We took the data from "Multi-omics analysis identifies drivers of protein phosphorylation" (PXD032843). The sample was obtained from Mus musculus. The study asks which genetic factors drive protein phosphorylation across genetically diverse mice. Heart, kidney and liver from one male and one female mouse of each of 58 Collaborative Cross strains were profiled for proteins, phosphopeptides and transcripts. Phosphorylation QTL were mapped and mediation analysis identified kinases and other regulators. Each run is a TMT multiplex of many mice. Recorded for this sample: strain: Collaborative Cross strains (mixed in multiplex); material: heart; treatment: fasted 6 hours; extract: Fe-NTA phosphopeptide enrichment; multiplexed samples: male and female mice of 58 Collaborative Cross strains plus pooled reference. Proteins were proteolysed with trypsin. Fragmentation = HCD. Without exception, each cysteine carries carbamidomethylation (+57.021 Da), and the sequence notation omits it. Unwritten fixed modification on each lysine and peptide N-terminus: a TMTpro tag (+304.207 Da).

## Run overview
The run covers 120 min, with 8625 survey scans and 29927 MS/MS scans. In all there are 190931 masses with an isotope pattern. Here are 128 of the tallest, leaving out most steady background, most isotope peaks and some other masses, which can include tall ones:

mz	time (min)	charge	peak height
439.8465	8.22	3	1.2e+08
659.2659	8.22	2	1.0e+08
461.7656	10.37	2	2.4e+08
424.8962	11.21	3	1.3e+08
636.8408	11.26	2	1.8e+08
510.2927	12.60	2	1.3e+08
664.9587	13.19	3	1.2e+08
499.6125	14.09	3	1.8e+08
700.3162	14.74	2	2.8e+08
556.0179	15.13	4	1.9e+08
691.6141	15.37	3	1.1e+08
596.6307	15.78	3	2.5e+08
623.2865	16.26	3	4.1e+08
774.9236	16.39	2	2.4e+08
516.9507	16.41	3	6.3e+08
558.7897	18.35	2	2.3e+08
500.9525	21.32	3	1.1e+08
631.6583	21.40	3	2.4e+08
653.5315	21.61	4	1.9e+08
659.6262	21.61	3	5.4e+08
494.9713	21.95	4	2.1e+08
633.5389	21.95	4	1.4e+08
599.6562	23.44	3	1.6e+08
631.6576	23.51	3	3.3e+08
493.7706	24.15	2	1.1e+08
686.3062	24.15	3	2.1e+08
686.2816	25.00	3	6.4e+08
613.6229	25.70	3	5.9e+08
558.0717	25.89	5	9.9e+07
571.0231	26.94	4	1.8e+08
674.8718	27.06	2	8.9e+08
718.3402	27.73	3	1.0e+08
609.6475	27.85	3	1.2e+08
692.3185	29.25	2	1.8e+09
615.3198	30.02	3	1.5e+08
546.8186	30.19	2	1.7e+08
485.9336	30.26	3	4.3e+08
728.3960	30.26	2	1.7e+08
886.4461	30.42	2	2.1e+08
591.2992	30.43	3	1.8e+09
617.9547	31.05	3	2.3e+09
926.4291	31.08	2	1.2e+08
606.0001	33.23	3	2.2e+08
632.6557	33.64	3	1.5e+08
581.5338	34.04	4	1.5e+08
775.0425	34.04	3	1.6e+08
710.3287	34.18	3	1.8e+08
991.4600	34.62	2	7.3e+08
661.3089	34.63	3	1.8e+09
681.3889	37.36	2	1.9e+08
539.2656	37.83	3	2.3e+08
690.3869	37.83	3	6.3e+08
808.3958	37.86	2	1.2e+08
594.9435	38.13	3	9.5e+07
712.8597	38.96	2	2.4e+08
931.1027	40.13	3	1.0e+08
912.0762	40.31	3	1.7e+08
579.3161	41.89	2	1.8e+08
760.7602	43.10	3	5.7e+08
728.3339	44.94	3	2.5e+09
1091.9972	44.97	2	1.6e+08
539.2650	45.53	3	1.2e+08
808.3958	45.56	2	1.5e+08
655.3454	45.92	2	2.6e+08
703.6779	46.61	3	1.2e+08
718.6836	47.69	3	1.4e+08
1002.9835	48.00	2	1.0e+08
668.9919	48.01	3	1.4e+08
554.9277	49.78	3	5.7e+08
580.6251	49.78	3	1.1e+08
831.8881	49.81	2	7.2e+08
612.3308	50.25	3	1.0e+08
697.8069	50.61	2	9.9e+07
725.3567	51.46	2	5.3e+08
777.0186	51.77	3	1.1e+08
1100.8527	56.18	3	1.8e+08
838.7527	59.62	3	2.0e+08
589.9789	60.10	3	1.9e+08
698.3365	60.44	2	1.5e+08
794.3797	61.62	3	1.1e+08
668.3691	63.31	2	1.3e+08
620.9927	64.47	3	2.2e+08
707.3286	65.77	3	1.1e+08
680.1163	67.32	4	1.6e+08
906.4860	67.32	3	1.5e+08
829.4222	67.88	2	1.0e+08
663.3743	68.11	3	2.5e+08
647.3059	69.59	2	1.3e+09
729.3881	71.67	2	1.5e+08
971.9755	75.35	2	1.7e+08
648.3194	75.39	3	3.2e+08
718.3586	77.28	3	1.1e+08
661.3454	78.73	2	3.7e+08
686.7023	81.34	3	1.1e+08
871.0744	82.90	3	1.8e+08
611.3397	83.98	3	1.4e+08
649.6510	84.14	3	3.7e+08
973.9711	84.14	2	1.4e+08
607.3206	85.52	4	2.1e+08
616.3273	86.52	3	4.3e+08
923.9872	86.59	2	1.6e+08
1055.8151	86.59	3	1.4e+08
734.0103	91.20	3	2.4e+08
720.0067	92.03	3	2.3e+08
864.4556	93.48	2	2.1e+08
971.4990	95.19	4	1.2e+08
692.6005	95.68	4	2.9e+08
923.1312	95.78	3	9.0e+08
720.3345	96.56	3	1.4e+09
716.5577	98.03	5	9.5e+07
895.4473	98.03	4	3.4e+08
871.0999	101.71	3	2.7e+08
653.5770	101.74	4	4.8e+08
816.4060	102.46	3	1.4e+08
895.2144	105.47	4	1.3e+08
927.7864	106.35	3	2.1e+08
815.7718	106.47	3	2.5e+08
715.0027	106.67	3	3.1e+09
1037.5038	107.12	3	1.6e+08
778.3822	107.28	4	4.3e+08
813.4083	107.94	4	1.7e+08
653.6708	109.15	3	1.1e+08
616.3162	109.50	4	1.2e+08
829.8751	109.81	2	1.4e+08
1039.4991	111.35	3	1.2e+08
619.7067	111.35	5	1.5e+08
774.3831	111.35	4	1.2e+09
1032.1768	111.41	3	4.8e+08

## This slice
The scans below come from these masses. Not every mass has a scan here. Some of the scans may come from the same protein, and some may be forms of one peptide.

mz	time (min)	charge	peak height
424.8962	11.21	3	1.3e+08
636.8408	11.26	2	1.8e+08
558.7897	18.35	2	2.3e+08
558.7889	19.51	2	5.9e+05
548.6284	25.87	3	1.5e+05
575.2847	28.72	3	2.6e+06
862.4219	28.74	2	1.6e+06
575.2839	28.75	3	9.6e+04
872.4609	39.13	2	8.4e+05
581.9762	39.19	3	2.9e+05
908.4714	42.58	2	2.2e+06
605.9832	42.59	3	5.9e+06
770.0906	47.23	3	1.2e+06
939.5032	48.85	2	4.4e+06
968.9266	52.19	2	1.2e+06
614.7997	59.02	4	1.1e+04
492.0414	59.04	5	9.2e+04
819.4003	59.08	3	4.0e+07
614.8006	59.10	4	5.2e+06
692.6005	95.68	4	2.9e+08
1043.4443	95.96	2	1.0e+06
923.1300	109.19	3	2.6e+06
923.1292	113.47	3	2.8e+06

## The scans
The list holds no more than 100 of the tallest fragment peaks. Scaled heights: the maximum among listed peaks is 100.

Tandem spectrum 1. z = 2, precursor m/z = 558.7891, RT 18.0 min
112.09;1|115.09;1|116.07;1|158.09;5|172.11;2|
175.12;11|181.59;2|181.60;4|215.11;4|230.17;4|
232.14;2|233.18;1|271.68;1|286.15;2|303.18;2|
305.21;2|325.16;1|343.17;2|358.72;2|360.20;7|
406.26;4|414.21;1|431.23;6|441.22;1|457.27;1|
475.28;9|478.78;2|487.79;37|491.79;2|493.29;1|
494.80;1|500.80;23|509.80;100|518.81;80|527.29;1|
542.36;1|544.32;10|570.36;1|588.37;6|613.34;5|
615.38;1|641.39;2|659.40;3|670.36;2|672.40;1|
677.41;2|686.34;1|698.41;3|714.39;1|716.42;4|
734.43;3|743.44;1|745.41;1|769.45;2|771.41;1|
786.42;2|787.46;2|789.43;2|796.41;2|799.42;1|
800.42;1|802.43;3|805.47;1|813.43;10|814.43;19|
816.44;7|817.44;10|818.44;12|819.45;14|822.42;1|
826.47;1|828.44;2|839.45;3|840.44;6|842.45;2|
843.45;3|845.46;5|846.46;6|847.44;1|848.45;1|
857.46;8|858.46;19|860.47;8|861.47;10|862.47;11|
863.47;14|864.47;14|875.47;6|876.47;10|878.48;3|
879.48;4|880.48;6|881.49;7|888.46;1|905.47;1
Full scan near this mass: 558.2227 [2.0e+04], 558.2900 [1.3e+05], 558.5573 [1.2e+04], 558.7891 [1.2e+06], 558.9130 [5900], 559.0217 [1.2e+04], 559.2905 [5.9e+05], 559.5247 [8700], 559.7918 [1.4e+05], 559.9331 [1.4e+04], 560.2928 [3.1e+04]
Assigned peaks:
y1: 175.12
y2: 232.14
y3: 303.18
y4: 360.20
y5: 431.23
y6: 544.32
b1: 406.26
b3: 686.34
y1-NH3: 158.09
y2-NH3: 215.11
y3-NH3: 286.15
y4-NH3: 343.17
y5-NH3: 414.21
y6-NH3: 527.29
y7-H3PO4: 613.34
b2-H3PO4: 475.28
b3-H3PO4: 588.37
b4-H3PO4: 659.40
b5-H3PO4: 716.42
b6-H3PO4: 787.46
p-H3PO4 2+: 509.80
immonium R-NH3: 112.09
whole tag: 305.21
Candidates:
  TS[Phospho]LAGAGR	0.98
Source protein: Myosin-binding protein C, cardiac-type (Mybpc3, Q3UIK0)

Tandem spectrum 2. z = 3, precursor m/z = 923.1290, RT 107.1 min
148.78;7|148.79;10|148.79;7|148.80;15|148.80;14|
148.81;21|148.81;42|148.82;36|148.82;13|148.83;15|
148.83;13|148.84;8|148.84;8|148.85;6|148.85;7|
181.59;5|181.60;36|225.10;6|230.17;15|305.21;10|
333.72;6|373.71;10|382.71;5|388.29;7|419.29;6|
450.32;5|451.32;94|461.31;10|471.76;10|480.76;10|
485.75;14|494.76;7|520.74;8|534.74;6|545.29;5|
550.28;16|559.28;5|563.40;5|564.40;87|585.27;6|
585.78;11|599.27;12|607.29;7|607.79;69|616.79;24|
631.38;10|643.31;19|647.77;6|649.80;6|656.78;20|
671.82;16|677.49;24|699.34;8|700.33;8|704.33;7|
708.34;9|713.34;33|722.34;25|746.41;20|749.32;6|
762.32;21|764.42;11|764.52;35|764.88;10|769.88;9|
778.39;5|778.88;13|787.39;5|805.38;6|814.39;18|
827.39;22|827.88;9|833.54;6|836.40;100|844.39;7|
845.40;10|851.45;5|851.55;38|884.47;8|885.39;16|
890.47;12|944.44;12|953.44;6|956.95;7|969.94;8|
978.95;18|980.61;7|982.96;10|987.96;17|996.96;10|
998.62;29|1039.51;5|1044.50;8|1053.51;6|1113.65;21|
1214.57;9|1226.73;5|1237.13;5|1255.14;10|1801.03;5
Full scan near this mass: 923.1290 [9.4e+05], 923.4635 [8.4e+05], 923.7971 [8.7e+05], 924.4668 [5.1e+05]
Assigned peaks:
y1: 451.32
y2: 564.40
y3: 677.49
y4: 764.52
y5: 851.55
y6: 998.62
y7: 1113.65
y8: 1226.73
b1: 461.31
b4: 764.42
b4 2+: 382.71
b6 2+: 534.74
b7 2+: 599.27
b8 2+: 656.78
b13 2+: 885.39
y5-H2O: 833.54
y6-H2O: 980.61
b3-H2O: 631.38
b4-H2O: 746.41
b4-H2O 2+: 373.71
b6-H3PO4 2+: 485.75
b7-H3PO4 2+: 550.28
b8-H3PO4: 1214.57
b8-H3PO4 2+: 607.79
b8-H2O 2+: 647.77
b9-H3PO4 2+: 643.31
b10-H3PO4 2+: 671.82
b11-H3PO4 2+: 722.34
b11-H2O 2+: 762.32
b12-H3PO4 2+: 778.88
b13-H3PO4 2+: 836.40
b15-H3PO4 2+: 953.44
b16-H3PO4 2+: 996.96
b17-H3PO4 2+: 1053.51
p-H3PO4 3+: 890.47
whole tag: 305.21
Candidates:
  RTSDS[Phospho]HEDAGTLDFSSLLK	0.40
  RTS[Phospho]DSHEDAGTLDFSSLLK	0.30
  RT[Phospho]SDSHEDAGTLDFSSLLK	0.25
The fragments leave the site open.
Source protein: Myosin-binding protein C, cardiac-type (Mybpc3, Q3UIK0)

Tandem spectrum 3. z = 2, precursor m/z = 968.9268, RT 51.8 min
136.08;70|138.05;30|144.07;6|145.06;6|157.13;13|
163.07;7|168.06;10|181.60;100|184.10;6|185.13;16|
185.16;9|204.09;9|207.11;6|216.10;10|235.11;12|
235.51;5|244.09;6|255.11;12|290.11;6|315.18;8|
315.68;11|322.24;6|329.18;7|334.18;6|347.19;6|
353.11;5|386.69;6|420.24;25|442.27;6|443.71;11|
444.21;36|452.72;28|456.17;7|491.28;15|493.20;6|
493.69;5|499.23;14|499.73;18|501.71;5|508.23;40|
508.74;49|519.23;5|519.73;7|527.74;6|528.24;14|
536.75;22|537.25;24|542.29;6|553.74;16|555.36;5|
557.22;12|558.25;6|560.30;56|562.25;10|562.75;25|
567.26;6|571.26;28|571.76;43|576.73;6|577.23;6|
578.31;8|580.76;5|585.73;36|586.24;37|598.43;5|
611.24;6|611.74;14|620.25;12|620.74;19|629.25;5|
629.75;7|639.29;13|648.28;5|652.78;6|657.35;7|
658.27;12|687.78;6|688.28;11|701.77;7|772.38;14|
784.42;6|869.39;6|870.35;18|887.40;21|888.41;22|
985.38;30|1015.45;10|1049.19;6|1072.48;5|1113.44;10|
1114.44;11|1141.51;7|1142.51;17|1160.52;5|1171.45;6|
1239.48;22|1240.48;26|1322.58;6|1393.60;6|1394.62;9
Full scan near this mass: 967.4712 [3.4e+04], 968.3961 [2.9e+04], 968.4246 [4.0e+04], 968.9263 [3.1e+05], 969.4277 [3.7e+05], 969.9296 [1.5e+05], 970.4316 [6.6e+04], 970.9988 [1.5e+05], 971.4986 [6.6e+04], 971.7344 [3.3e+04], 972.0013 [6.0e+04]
Assigned peaks:
y2: 163.07
y4: 347.19
b1: 420.24
b2: 491.28
b3: 658.27
b5: 870.35
b6: 985.38
b7: 1113.44
y2-H2O: 145.06
y3-H2O: 216.10
y4-H2O: 329.18
b3-H3PO4: 560.30
b4-H3PO4: 657.35
b5-H3PO4: 772.38
b6-H3PO4: 887.40
b7-H3PO4: 1015.45
b8-H3PO4: 1072.48
b9-H2O: 1239.48
b10-H3PO4: 1322.58
b11-H3PO4: 1393.60
internal YAV: 334.18
internal PDDQ: 456.17
immonium Y: 136.08
b6-H3PO4 iso1: 888.41
b7 iso1: 1114.44
b9-H2O iso1: 1240.48
Candidates:
  DAS[Phospho]PDDQGSYAVIAGS	0.99
Source protein: Myosin-binding protein C, cardiac-type (Mybpc3, Q3UIK0)

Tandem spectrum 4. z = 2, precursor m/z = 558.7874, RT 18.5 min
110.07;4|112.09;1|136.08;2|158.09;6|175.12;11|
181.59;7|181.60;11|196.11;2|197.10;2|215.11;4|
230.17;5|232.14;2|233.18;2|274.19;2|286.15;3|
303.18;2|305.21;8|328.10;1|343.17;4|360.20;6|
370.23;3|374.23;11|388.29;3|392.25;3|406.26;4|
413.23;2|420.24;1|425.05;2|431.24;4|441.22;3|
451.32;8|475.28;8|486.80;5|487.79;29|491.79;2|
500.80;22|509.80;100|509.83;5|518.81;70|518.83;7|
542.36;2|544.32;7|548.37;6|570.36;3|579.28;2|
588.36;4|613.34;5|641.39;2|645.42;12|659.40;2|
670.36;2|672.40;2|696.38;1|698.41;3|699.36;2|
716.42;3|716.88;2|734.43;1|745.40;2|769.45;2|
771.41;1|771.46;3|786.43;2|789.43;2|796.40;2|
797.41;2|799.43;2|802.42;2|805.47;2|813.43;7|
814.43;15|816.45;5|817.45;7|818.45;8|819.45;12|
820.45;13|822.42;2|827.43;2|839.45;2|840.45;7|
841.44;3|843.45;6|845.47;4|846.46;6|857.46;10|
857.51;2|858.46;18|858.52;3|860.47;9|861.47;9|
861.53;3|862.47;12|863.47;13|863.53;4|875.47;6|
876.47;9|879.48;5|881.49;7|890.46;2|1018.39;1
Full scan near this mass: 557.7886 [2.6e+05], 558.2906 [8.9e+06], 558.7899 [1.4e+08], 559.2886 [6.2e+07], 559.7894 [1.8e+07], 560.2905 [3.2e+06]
Same precursor as scan 1 and at about the same time. Recurring here: scan 1's b1, y1, y2, y3, y4, y5 and y6.
Assigned peaks:
y1: 175.12
y2: 232.14
y3: 303.18
y4: 360.20
y5: 431.24
y6: 544.32
b1: 406.26
y1-NH3: 158.09
y2-NH3: 215.11
y3-NH3: 286.15
y4-NH3: 343.17
y7-H3PO4: 613.34
b2-H3PO4: 475.28
b3-H3PO4: 588.36
b4-H3PO4: 659.40
b5-H3PO4: 716.42
p-H3PO4 2+: 509.80
immonium R-NH3: 112.09
whole tag: 305.21
Candidates:
  TS[Phospho]LAGAGR	0.99
Source protein: Myosin-binding protein C, cardiac-type (Mybpc3, Q3UIK0)

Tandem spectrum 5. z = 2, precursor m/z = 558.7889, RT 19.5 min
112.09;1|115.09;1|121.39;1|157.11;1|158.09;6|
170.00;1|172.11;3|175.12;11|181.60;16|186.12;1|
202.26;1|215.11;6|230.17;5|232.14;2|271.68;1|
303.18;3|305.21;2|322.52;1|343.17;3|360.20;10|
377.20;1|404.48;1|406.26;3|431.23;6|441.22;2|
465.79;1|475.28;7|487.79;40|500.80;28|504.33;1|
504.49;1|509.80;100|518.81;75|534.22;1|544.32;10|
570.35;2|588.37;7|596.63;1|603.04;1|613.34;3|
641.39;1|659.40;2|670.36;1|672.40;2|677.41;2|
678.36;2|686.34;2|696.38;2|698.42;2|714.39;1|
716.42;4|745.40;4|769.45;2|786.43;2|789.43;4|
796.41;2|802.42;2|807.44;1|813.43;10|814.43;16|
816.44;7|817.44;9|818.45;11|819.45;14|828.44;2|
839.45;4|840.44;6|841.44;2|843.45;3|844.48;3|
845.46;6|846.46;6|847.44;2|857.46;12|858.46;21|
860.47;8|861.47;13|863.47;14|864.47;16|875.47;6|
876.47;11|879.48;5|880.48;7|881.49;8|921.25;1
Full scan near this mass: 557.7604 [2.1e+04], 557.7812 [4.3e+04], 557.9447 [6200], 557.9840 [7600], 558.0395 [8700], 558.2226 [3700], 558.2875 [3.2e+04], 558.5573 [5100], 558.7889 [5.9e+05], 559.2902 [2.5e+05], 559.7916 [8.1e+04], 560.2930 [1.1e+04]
Same precursor as scan 1, but 2 min later. Shared peaks include that scan's b1, b3, y1, y2, y3, y4, y5 and y6.
Assigned peaks:
y1: 175.12
y2: 232.14
y3: 303.18
y4: 360.20
y5: 431.23
y6: 544.32
b1: 406.26
b3: 686.34
y1-H2O: 157.11
y1-NH3: 158.09
y2-NH3: 215.11
y4-NH3: 343.17
y7-H3PO4: 613.34
b2-H3PO4: 475.28
b3-H3PO4: 588.37
b4-H3PO4: 659.40
b5-H3PO4: 716.42
b7-H3PO4: 844.48
p-H3PO4 2+: 509.80
immonium R-NH3: 112.09
whole tag: 305.21
Candidates:
  TS[Phospho]LAGAGR	0.98
Source protein: Myosin-binding protein C, cardiac-type (Mybpc3, Q3UIK0)

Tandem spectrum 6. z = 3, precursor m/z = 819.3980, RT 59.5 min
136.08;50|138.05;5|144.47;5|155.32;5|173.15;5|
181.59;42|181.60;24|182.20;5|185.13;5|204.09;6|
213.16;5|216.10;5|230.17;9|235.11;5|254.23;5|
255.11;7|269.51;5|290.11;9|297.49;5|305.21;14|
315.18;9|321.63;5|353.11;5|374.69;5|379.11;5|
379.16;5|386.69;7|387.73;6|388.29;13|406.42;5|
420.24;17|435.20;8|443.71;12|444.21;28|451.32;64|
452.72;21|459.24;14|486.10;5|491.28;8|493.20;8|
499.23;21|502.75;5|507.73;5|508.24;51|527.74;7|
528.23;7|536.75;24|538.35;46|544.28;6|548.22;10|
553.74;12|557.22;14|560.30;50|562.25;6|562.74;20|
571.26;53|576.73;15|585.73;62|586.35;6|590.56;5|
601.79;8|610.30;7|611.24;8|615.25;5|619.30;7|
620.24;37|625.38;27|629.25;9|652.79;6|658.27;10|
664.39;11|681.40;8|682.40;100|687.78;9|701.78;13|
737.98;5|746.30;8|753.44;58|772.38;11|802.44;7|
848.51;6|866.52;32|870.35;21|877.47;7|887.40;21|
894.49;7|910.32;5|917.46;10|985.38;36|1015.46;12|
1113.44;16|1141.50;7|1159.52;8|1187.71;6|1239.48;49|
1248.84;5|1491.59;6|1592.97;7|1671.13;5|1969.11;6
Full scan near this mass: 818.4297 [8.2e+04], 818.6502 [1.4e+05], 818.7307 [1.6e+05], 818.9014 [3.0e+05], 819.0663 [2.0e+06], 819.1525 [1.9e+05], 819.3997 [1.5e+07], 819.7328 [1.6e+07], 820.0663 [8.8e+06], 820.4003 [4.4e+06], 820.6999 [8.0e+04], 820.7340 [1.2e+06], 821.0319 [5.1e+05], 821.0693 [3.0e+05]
Compared with scan 3, the neutral mass is about 519.33 Da heavier. Recurring here: scan 3's b1, b2, b3, b5, b6 and b7. Moved by the same mass: scan 3's y2 to 682.40 (y4 here), y4 to 866.52 (y6 here).
Assigned peaks:
y1: 451.32
y2: 538.35
y3: 625.38
y4: 682.40
y5: 753.44
y6: 866.52
b1: 420.24
b2: 491.28
b3: 658.27
b5: 870.35
b6: 985.38
b7: 1113.44
b11: 1491.59
y4-H2O: 664.39
y6-H2O: 848.51
b3-H3PO4: 560.30
b5-H3PO4: 772.38
b6-H3PO4: 887.40
b7-H3PO4: 1015.46
b9-H3PO4: 1159.52
b9-H2O: 1239.48
internal IA: 185.13
internal VI: 213.16
internal AGS: 216.10
internal YA: 235.11
internal GSYA: 379.16
immonium Y: 136.08
whole tag: 305.21
Candidates:
  DAS[Phospho]PDDQGSYAVIAGSSK	0.99
Source protein: Myosin-binding protein C, cardiac-type (Mybpc3, Q3UIK0)

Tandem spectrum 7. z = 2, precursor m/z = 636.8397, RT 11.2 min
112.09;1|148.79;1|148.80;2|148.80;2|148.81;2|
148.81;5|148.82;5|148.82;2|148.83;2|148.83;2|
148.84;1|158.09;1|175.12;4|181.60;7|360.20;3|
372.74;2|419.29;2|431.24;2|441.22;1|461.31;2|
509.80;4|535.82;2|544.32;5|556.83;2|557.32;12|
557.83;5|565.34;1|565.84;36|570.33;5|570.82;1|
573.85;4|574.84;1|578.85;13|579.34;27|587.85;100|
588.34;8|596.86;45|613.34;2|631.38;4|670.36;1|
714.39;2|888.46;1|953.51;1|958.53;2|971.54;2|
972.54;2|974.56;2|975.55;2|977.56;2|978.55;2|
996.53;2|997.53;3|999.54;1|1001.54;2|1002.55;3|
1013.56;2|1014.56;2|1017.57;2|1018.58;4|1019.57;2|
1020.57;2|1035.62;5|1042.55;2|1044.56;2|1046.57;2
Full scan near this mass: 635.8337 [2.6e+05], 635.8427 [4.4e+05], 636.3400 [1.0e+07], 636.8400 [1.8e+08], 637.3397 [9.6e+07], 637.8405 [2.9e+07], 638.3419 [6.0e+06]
Relative to scan 1, the neutral mass is about 156.10 Da heavier. The peaks in common include scan 1's y1, y4, y5 and y6.
Assigned peaks:
y1: 175.12
y4: 360.20
y5: 431.24
y6: 544.32
b1: 461.31
y1-NH3: 158.09
y7-H3PO4: 613.34
y8-H3PO4: 714.39
b3-H3PO4: 631.38
b4-H3PO4 2+: 372.74
p-H3PO4 2+: 587.85
immonium R-NH3: 112.09
Candidates:
  RTS[Phospho]LAGAGR	0.90
  RT[Phospho]SLAGAGR	0.10
The fragments leave the site open.
Source protein: Myosin-binding protein C, cardiac-type (Mybpc3, Q3UIK0)

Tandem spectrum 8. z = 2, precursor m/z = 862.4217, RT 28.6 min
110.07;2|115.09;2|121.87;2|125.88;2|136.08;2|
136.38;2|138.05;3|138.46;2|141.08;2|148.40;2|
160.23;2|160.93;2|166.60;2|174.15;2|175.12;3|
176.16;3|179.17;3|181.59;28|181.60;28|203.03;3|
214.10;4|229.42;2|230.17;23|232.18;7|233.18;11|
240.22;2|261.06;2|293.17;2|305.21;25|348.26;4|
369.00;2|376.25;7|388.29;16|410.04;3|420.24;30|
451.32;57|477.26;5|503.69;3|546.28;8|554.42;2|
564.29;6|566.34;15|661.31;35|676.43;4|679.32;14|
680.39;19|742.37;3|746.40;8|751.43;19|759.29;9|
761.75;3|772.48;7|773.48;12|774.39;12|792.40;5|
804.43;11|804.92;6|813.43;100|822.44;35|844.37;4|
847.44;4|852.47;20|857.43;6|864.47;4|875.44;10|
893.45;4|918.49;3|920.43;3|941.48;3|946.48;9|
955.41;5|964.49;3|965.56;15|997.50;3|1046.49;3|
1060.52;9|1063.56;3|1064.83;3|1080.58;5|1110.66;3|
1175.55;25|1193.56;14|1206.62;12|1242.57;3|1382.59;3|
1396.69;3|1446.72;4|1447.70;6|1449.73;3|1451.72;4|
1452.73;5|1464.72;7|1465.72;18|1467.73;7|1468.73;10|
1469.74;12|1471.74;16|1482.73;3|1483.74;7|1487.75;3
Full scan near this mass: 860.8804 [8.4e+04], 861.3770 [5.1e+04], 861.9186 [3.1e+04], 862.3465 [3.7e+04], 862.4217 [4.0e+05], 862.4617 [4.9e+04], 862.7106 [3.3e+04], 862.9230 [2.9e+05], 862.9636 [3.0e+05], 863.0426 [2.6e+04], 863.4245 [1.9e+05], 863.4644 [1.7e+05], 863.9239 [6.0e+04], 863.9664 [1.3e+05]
Assigned peaks:
y1: 451.32
y2: 566.34
y3: 680.39
y4: 751.43
y5: 852.47
y6: 965.56
y7: 1080.58
b1: 420.24
b2: 477.26
b4: 759.29
y7-NH3: 1063.56
y9-H3PO4: 1206.62
b3-H3PO4: 546.28
b4-H3PO4: 661.31
b5-H3PO4: 774.39
b6-H3PO4: 875.44
b6-H2O: 955.41
b7-H3PO4: 946.48
b8-H3PO4: 1060.52
b9-H3PO4: 1175.55
p-H3PO4 2+: 813.43
whole tag: 305.21
Candidates:
  DGS[Phospho]DITANDK	0.99
Source protein: Myosin-binding protein C, cardiac-type (Mybpc3, Q3UIK0)

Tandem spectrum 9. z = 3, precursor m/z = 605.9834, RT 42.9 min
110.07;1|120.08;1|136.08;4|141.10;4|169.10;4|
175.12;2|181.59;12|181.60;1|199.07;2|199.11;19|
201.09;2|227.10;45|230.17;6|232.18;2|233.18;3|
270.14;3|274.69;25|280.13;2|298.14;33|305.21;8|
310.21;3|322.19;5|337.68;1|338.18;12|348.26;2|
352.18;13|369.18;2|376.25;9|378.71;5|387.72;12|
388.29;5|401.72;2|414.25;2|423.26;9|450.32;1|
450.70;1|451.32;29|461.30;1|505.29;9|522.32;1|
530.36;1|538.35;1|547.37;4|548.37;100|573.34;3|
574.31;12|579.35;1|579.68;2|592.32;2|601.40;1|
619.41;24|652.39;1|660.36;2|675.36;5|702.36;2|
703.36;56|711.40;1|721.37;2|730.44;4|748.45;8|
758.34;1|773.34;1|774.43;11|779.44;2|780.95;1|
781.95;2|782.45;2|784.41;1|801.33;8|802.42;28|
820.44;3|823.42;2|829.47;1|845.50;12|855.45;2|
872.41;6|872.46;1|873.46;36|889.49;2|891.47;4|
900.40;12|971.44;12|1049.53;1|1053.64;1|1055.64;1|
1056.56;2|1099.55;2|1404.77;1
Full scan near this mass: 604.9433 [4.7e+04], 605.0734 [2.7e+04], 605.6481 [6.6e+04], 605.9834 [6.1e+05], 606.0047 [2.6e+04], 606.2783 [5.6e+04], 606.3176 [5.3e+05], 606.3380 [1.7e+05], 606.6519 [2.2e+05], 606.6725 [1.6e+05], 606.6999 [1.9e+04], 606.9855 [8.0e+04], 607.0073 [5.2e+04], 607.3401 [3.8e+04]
Assigned peaks:
y1: 451.32
y2: 548.37
y2 2+: 274.69
y3: 619.41
y3 2+: 310.21
y4: 748.45
y5: 845.50
y5 2+: 423.26
b1: 376.25
b2: 505.29
b4: 801.33
b5: 900.40
b6: 971.44
y2-H2O: 530.36
y3-H2O: 601.40
y4-H2O: 730.44
y5-H2O 2+: 414.25
b3-H3PO4: 574.31
b4-H3PO4: 703.36
b5-H3PO4: 802.42
b6-H3PO4: 873.46
b8-H3PO4: 1099.55
a1: 348.26
a4: 773.34
a5: 872.41
internal AP-CO: 141.10
internal AP: 169.10
internal PE-CO: 199.11
internal EA: 201.09
internal PE: 227.10
internal APE-H2O: 280.13
internal APE: 298.14
internal APEA: 369.18
whole tag: 305.21
Candidates:
  AES[Phospho]EVAPEAPK	0.99
Source protein: a variant or close relative of Myosin-binding protein C, cardiac-type (Mybpc3, Q3UIK0)

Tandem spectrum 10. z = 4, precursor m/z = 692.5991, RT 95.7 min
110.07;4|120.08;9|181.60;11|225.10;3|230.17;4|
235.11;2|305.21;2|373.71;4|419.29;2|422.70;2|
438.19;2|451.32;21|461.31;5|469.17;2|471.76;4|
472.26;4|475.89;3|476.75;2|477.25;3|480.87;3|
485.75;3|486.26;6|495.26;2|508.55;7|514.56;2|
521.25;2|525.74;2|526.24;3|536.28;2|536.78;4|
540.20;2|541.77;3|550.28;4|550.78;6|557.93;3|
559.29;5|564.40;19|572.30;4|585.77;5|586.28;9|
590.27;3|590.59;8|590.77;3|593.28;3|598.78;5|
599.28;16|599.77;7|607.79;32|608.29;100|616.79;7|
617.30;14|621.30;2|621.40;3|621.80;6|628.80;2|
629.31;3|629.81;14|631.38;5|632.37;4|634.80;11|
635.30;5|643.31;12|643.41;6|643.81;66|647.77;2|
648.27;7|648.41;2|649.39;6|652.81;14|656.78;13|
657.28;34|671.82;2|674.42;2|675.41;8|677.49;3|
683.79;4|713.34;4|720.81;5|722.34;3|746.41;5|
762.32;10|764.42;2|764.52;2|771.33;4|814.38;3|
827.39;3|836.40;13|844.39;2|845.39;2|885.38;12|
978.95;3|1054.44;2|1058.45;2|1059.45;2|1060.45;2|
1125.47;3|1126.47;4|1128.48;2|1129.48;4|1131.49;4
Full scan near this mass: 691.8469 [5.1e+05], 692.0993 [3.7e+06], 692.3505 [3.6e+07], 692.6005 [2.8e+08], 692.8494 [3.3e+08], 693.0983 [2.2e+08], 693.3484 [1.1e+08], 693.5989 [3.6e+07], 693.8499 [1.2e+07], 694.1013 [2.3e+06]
Assigned peaks:
y1: 451.32
y2: 564.40
y3: 677.49
y4: 764.52
b1: 461.31
b3: 649.39
b4: 764.42
b8 2+: 656.78
b8 3+: 438.19
b10 2+: 720.81
b10 3+: 480.87
b11 2+: 771.33
b11 3+: 514.56
b13 2+: 885.38
b13 3+: 590.59
b3-H2O: 631.38
b3-NH3: 632.37
b4-H2O: 746.41
b4-H2O 2+: 373.71
b6-H3PO4 2+: 485.75
b6-H2O 2+: 525.74
b7-H3PO4 2+: 550.28
b8-H3PO4 2+: 607.79
b8-H2O 2+: 647.77
b9-H3PO4 2+: 643.31
b10-H3PO4 2+: 671.82
b11-H3PO4 2+: 722.34
b11-H2O 2+: 762.32
b13-H3PO4 2+: 836.40
a3: 621.40
immonium H: 110.07
immonium F: 120.08
whole tag: 305.21
b7-H3PO4 2+ iso1: 550.78
Candidates:
  RTSDS[Phospho]HEDAGTLDFSSLLK	0.40
  RTS[Phospho]DSHEDAGTLDFSSLLK	0.35
  RT[Phospho]SDSHEDAGTLDFSSLLK	0.25
The fragments leave the site open.
Source protein: Myosin-binding protein C, cardiac-type (Mybpc3, Q3UIK0)

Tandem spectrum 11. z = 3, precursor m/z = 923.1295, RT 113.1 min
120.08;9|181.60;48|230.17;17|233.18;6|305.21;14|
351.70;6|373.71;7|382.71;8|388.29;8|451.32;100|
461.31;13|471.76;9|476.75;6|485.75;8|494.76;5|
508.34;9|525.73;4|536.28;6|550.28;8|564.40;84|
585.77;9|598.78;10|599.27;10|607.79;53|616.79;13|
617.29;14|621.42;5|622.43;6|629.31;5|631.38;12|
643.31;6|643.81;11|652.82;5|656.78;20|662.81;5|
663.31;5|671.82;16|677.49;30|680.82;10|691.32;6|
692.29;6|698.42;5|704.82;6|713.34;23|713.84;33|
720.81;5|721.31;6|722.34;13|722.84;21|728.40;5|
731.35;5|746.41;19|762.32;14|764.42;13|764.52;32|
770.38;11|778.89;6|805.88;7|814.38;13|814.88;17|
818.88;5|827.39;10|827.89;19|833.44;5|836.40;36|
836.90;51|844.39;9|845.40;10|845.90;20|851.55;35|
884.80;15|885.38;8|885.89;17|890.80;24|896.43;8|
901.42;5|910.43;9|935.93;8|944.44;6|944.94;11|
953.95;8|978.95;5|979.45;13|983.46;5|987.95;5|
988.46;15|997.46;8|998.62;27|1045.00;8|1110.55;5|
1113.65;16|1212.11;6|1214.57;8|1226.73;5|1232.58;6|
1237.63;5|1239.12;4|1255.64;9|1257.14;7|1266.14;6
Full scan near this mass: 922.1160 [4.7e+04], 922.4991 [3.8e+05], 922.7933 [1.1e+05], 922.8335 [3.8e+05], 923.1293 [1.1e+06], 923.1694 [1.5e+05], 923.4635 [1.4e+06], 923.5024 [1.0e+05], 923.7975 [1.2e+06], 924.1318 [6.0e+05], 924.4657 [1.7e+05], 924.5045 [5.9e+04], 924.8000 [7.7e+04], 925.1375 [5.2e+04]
Assigned peaks:
y1: 451.32
y2: 564.40
y3: 677.49
y4: 764.52
y5: 851.55
y6: 998.62
y7: 1113.65
y8: 1226.73
b1: 461.31
b4: 764.42
b4 2+: 382.71
b7 2+: 599.27
b8 2+: 656.78
b9 2+: 692.29
b10 2+: 720.81
b13 2+: 885.38
b3-H2O: 631.38
b4-H2O: 746.41
b4-H2O 2+: 373.71
b5-H3PO4: 833.44
b6-H3PO4 2+: 485.75
b6-H2O 2+: 525.73
b7-H3PO4 2+: 550.28
b8-H3PO4: 1214.57
b8-H3PO4 2+: 607.79
b9-H3PO4 2+: 643.31
b10-H3PO4 2+: 671.82
b11-H3PO4 2+: 722.34
b11-H2O 2+: 762.32
b12-H3PO4 2+: 778.89
b13-H3PO4 2+: 836.40
immonium F: 120.08
whole tag: 305.21
b10 2+ iso1: 721.31
b11-H3PO4 2+ iso1: 722.84
b13-H3PO4 2+ iso1: 836.90
Candidates:
  RTSDS[Phospho]HEDAGTLDFSSLLK	0.45
  RTS[Phospho]DSHEDAGTLDFSSLLK	0.35
  RT[Phospho]SDSHEDAGTLDFSSLLK	0.20
The fragments leave the site open.
Source protein: Myosin-binding protein C, cardiac-type (Mybpc3, Q3UIK0)

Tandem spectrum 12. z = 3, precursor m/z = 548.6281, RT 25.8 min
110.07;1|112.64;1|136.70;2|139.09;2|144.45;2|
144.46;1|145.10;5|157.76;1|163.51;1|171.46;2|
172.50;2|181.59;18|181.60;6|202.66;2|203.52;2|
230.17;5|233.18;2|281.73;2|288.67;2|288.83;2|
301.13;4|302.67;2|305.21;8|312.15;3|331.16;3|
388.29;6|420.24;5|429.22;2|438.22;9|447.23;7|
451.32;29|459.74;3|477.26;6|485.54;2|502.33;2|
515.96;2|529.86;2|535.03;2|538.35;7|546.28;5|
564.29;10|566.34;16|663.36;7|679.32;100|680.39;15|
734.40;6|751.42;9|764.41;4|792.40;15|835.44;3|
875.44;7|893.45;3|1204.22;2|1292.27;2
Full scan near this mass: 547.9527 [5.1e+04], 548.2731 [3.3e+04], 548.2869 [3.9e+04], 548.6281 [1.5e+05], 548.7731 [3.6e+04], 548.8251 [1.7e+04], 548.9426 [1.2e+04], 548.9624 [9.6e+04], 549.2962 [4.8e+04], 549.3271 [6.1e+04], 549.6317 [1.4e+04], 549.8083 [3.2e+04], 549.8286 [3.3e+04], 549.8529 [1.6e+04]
Compared with scan 8, this peptide measures about 79.97 Da lighter. Shared peaks include scan 8's b1, b2, y1, y2, y3 and y4. Moved by the same mass: that scan's b4 to 679.32.
Assigned peaks:
y1: 451.32
y2: 566.34
y3: 680.39
y4: 751.42
b1: 420.24
b2: 477.26
b3: 564.29
b4: 679.32
b5: 792.40
b6: 893.45
y3-NH3: 663.36
y4-NH3: 734.40
y5-NH3: 835.44
b3-H2O: 546.28
b6-H2O: 875.44
a5: 764.41
whole tag: 305.21
Candidates:
  DGSDITANDK	0.99
Source protein: Myosin-binding protein C, cardiac-type (Mybpc3, Q3UIK0)

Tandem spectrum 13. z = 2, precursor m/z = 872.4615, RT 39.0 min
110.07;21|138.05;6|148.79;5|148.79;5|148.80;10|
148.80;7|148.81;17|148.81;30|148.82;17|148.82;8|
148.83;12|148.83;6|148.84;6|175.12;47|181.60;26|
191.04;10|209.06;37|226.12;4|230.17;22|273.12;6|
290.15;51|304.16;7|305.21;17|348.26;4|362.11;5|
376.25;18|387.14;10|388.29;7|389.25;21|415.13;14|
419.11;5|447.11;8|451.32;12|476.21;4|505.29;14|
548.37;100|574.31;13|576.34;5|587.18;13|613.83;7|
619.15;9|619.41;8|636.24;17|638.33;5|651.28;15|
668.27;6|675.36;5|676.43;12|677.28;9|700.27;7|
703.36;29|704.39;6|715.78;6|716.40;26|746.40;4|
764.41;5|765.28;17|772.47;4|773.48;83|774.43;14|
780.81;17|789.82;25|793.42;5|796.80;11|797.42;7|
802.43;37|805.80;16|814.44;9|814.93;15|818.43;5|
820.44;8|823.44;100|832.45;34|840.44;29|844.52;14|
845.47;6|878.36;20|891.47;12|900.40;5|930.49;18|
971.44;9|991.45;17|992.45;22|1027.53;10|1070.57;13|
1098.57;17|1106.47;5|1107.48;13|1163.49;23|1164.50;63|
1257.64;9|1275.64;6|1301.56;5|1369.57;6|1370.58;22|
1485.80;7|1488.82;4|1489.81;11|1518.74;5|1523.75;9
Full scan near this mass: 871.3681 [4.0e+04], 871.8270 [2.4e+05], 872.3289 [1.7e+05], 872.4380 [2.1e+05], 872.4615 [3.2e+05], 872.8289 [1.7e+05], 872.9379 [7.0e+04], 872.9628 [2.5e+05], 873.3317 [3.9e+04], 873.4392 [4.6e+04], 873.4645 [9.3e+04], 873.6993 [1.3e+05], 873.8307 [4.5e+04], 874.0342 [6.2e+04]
Assigned peaks:
y1: 451.32
y2: 548.37
y3: 619.41
y4: 676.43
y5: 773.48
y6: 844.52
b1: 376.25
b2: 505.29
b5: 900.40
b6: 971.44
b3-H3PO4: 574.31
b4-H3PO4: 703.36
b5-H3PO4: 802.43
b8-H3PO4: 1027.53
b9-H3PO4: 1098.57
a1: 348.26
internal APG: 226.12
whole tag: 305.21
Candidates:
  AES[Phospho]EVAPGAPK	0.99
Source protein: Myosin-binding protein C, cardiac-type (Mybpc3, Q3UIK0)

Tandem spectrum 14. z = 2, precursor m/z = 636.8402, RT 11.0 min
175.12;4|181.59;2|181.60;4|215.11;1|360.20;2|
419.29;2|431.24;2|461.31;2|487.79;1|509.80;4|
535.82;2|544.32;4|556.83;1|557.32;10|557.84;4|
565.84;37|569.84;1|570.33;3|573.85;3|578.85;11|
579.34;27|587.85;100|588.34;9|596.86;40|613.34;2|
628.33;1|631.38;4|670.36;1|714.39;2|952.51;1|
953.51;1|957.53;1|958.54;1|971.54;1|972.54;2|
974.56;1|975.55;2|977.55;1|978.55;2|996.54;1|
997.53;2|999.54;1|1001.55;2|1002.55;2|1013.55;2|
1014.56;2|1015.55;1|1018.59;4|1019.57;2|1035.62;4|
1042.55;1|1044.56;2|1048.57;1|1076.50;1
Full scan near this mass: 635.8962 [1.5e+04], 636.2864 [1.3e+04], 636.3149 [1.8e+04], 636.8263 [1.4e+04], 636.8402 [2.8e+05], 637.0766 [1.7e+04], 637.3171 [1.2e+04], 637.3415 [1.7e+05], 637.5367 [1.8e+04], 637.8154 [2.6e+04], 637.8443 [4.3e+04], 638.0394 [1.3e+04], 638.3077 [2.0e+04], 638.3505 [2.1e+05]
Same precursor as scan 7 and at about the same time. Shared peaks include that scan's b1, y1, y4, y5 and y6.
Assigned peaks:
y1: 175.12
y4: 360.20
y5: 431.24
y6: 544.32
b1: 461.31
y2-NH3: 215.11
y7-H3PO4: 613.34
y8-H3PO4: 714.39
b3-H3PO4: 631.38
p-H3PO4 2+: 587.85
p-NH3 2+: 628.33
Candidates:
  RTS[Phospho]LAGAGR	0.85
  RT[Phospho]SLAGAGR	0.15
The fragments leave the site open.
Source protein: Myosin-binding protein C, cardiac-type (Mybpc3, Q3UIK0)

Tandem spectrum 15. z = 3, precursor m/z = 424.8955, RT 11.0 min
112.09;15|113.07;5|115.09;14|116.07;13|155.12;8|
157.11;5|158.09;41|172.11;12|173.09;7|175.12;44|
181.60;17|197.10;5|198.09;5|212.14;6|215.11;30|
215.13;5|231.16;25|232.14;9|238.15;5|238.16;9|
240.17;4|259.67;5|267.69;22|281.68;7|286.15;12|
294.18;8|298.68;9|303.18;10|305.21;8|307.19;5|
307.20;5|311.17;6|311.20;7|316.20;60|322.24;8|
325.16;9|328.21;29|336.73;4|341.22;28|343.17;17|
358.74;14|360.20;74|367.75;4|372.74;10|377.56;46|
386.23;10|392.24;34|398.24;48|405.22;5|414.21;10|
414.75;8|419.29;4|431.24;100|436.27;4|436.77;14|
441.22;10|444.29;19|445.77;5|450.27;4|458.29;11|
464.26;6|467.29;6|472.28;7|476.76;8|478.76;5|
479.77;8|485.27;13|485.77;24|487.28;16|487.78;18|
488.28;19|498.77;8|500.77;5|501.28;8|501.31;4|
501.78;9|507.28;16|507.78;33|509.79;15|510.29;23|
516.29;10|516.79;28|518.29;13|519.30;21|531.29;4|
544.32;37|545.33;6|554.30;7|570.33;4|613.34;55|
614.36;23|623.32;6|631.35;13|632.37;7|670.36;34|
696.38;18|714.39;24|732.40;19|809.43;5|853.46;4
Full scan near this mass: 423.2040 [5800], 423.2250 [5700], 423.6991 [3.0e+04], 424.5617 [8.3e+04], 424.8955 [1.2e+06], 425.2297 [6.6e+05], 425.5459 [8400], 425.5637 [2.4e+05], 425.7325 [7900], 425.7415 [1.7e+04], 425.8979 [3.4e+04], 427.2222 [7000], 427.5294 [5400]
The same neutral mass as scan 7, at another charge and at about the same time. Recurring here: scan 7's y1, y4, y5 and y6.
Assigned peaks:
y1: 175.12
y2: 232.14
y3: 303.18
y4: 360.20
y5: 431.24
y6: 544.32
b1 2+: 231.16
b2 2+: 281.68
y1-H2O: 157.11
y1-NH3: 158.09
y2-NH3: 215.11
y3-NH3: 286.15
y4-NH3: 343.17
y5-NH3: 414.21
y7-H3PO4: 613.34
y8-H3PO4: 714.39
b2-NH3: 545.33
b3-H3PO4 2+: 316.20
b4-H3PO4 2+: 372.74
b6-H3PO4 2+: 436.77
b7-H3PO4 2+: 472.28
p-H3PO4 3+: 392.24
immonium R-NH3: 112.09
whole tag: 305.21
Candidates:
  RTS[Phospho]LAGAGR	0.90
  RT[Phospho]SLAGAGR	0.05
The fragments leave the site open.
Source protein: Myosin-binding protein C, cardiac-type (Mybpc3, Q3UIK0)

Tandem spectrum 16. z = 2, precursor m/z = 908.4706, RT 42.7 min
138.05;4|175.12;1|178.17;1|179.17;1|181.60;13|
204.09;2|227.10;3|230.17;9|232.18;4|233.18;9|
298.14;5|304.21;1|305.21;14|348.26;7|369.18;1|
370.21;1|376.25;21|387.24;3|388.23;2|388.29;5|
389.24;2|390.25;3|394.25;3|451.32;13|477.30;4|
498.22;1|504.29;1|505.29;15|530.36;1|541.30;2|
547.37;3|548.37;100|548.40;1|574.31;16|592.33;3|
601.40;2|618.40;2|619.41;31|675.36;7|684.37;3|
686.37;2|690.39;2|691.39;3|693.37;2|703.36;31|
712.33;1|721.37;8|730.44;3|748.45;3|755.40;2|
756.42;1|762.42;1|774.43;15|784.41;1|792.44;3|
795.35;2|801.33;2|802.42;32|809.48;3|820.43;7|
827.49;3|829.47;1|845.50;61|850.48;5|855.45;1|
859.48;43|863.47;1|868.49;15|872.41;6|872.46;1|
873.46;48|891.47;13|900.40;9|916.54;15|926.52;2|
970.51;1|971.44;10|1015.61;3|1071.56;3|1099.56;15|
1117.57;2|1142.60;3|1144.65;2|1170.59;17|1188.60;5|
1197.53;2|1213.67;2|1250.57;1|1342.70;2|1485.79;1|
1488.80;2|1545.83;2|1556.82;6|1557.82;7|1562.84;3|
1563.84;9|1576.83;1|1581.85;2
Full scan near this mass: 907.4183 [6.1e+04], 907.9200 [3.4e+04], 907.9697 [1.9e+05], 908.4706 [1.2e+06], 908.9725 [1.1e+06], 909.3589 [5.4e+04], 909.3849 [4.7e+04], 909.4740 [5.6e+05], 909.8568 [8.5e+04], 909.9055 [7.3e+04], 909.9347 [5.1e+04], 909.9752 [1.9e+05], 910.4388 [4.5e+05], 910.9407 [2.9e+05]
The same neutral mass as scan 9, at another charge and at about the same time. The peaks in common include that scan's b4, b5, b6, y1, y2, y3, y4 and y5.
Assigned peaks:
y1: 451.32
y2: 548.37
y3: 619.41
y4: 748.45
y5: 845.50
y6: 916.54
y7: 1015.61
y8: 1144.65
b1: 376.25
b2: 505.29
b4: 801.33
b5: 900.40
b6: 971.44
b8: 1197.53
y2-H2O: 530.36
y3-H2O: 601.40
y4-H2O: 730.44
y5-H2O: 827.49
y9-H3PO4: 1213.67
y10-H3PO4: 1342.70
b3-H3PO4: 574.31
b4-H3PO4: 703.36
b5-H3PO4: 802.42
b6-H3PO4: 873.46
b7-H3PO4: 970.51
b8-H3PO4: 1099.56
b9-H3PO4: 1170.59
b9-H2O: 1250.57
a1: 348.26
a2: 477.30
a5: 872.41
p-H3PO4 2+: 859.48
internal PE: 227.10
internal APE: 298.14
internal APEA: 369.18
whole tag: 305.21
Candidates:
  AES[Phospho]EVAPEAPK	0.99
Source protein: a variant or close relative of Myosin-binding protein C, cardiac-type (Mybpc3, Q3UIK0)

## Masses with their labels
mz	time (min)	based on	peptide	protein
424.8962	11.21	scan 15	RTS[Phospho]LAGAGR (site uncertain)	Mybpc3
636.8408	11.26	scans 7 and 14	RTS[Phospho]LAGAGR (site uncertain)	Mybpc3
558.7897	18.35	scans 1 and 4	TS[Phospho]LAGAGR	Mybpc3
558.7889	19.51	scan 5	TS[Phospho]LAGAGR	Mybpc3
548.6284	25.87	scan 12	DGSDITANDK	Mybpc3
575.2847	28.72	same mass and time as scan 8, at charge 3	DGS[Phospho]DITANDK	Mybpc3
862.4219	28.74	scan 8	DGS[Phospho]DITANDK	Mybpc3
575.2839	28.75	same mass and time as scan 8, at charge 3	DGS[Phospho]DITANDK	Mybpc3
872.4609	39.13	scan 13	AES[Phospho]EVAPGAPK	Mybpc3
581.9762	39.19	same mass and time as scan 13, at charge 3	AES[Phospho]EVAPGAPK	Mybpc3
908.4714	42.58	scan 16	AES[Phospho]EVAPEAPK	a variant or close relative of Mybpc3
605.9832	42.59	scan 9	AES[Phospho]EVAPEAPK	a variant or close relative of Mybpc3
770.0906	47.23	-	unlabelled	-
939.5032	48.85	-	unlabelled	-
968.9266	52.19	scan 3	DAS[Phospho]PDDQGSYAVIAGS	Mybpc3
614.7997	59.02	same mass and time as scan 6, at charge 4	DAS[Phospho]PDDQGSYAVIAGSSK	Mybpc3
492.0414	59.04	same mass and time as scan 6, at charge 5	DAS[Phospho]PDDQGSYAVIAGSSK	Mybpc3
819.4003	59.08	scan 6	DAS[Phospho]PDDQGSYAVIAGSSK	Mybpc3
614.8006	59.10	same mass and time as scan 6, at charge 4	DAS[Phospho]PDDQGSYAVIAGSSK	Mybpc3
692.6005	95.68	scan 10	RTSDS[Phospho]HEDAGTLDFSSLLK (site uncertain)	Mybpc3
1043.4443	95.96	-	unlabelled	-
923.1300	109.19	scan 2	RTSDS[Phospho]HEDAGTLDFSSLLK (site uncertain)	Mybpc3
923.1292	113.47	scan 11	RTSDS[Phospho]HEDAGTLDFSSLLK (site uncertain)	Mybpc3

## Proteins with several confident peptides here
- Scans 1, 2, 3, 4, 5, 6, 7, 8, 9, 10, 11, 12, 13, 14, 15 and 16: 8 peptides of Myosin-binding protein C, cardiac-type (Mybpc3, Q3UIK0) or of its close relatives.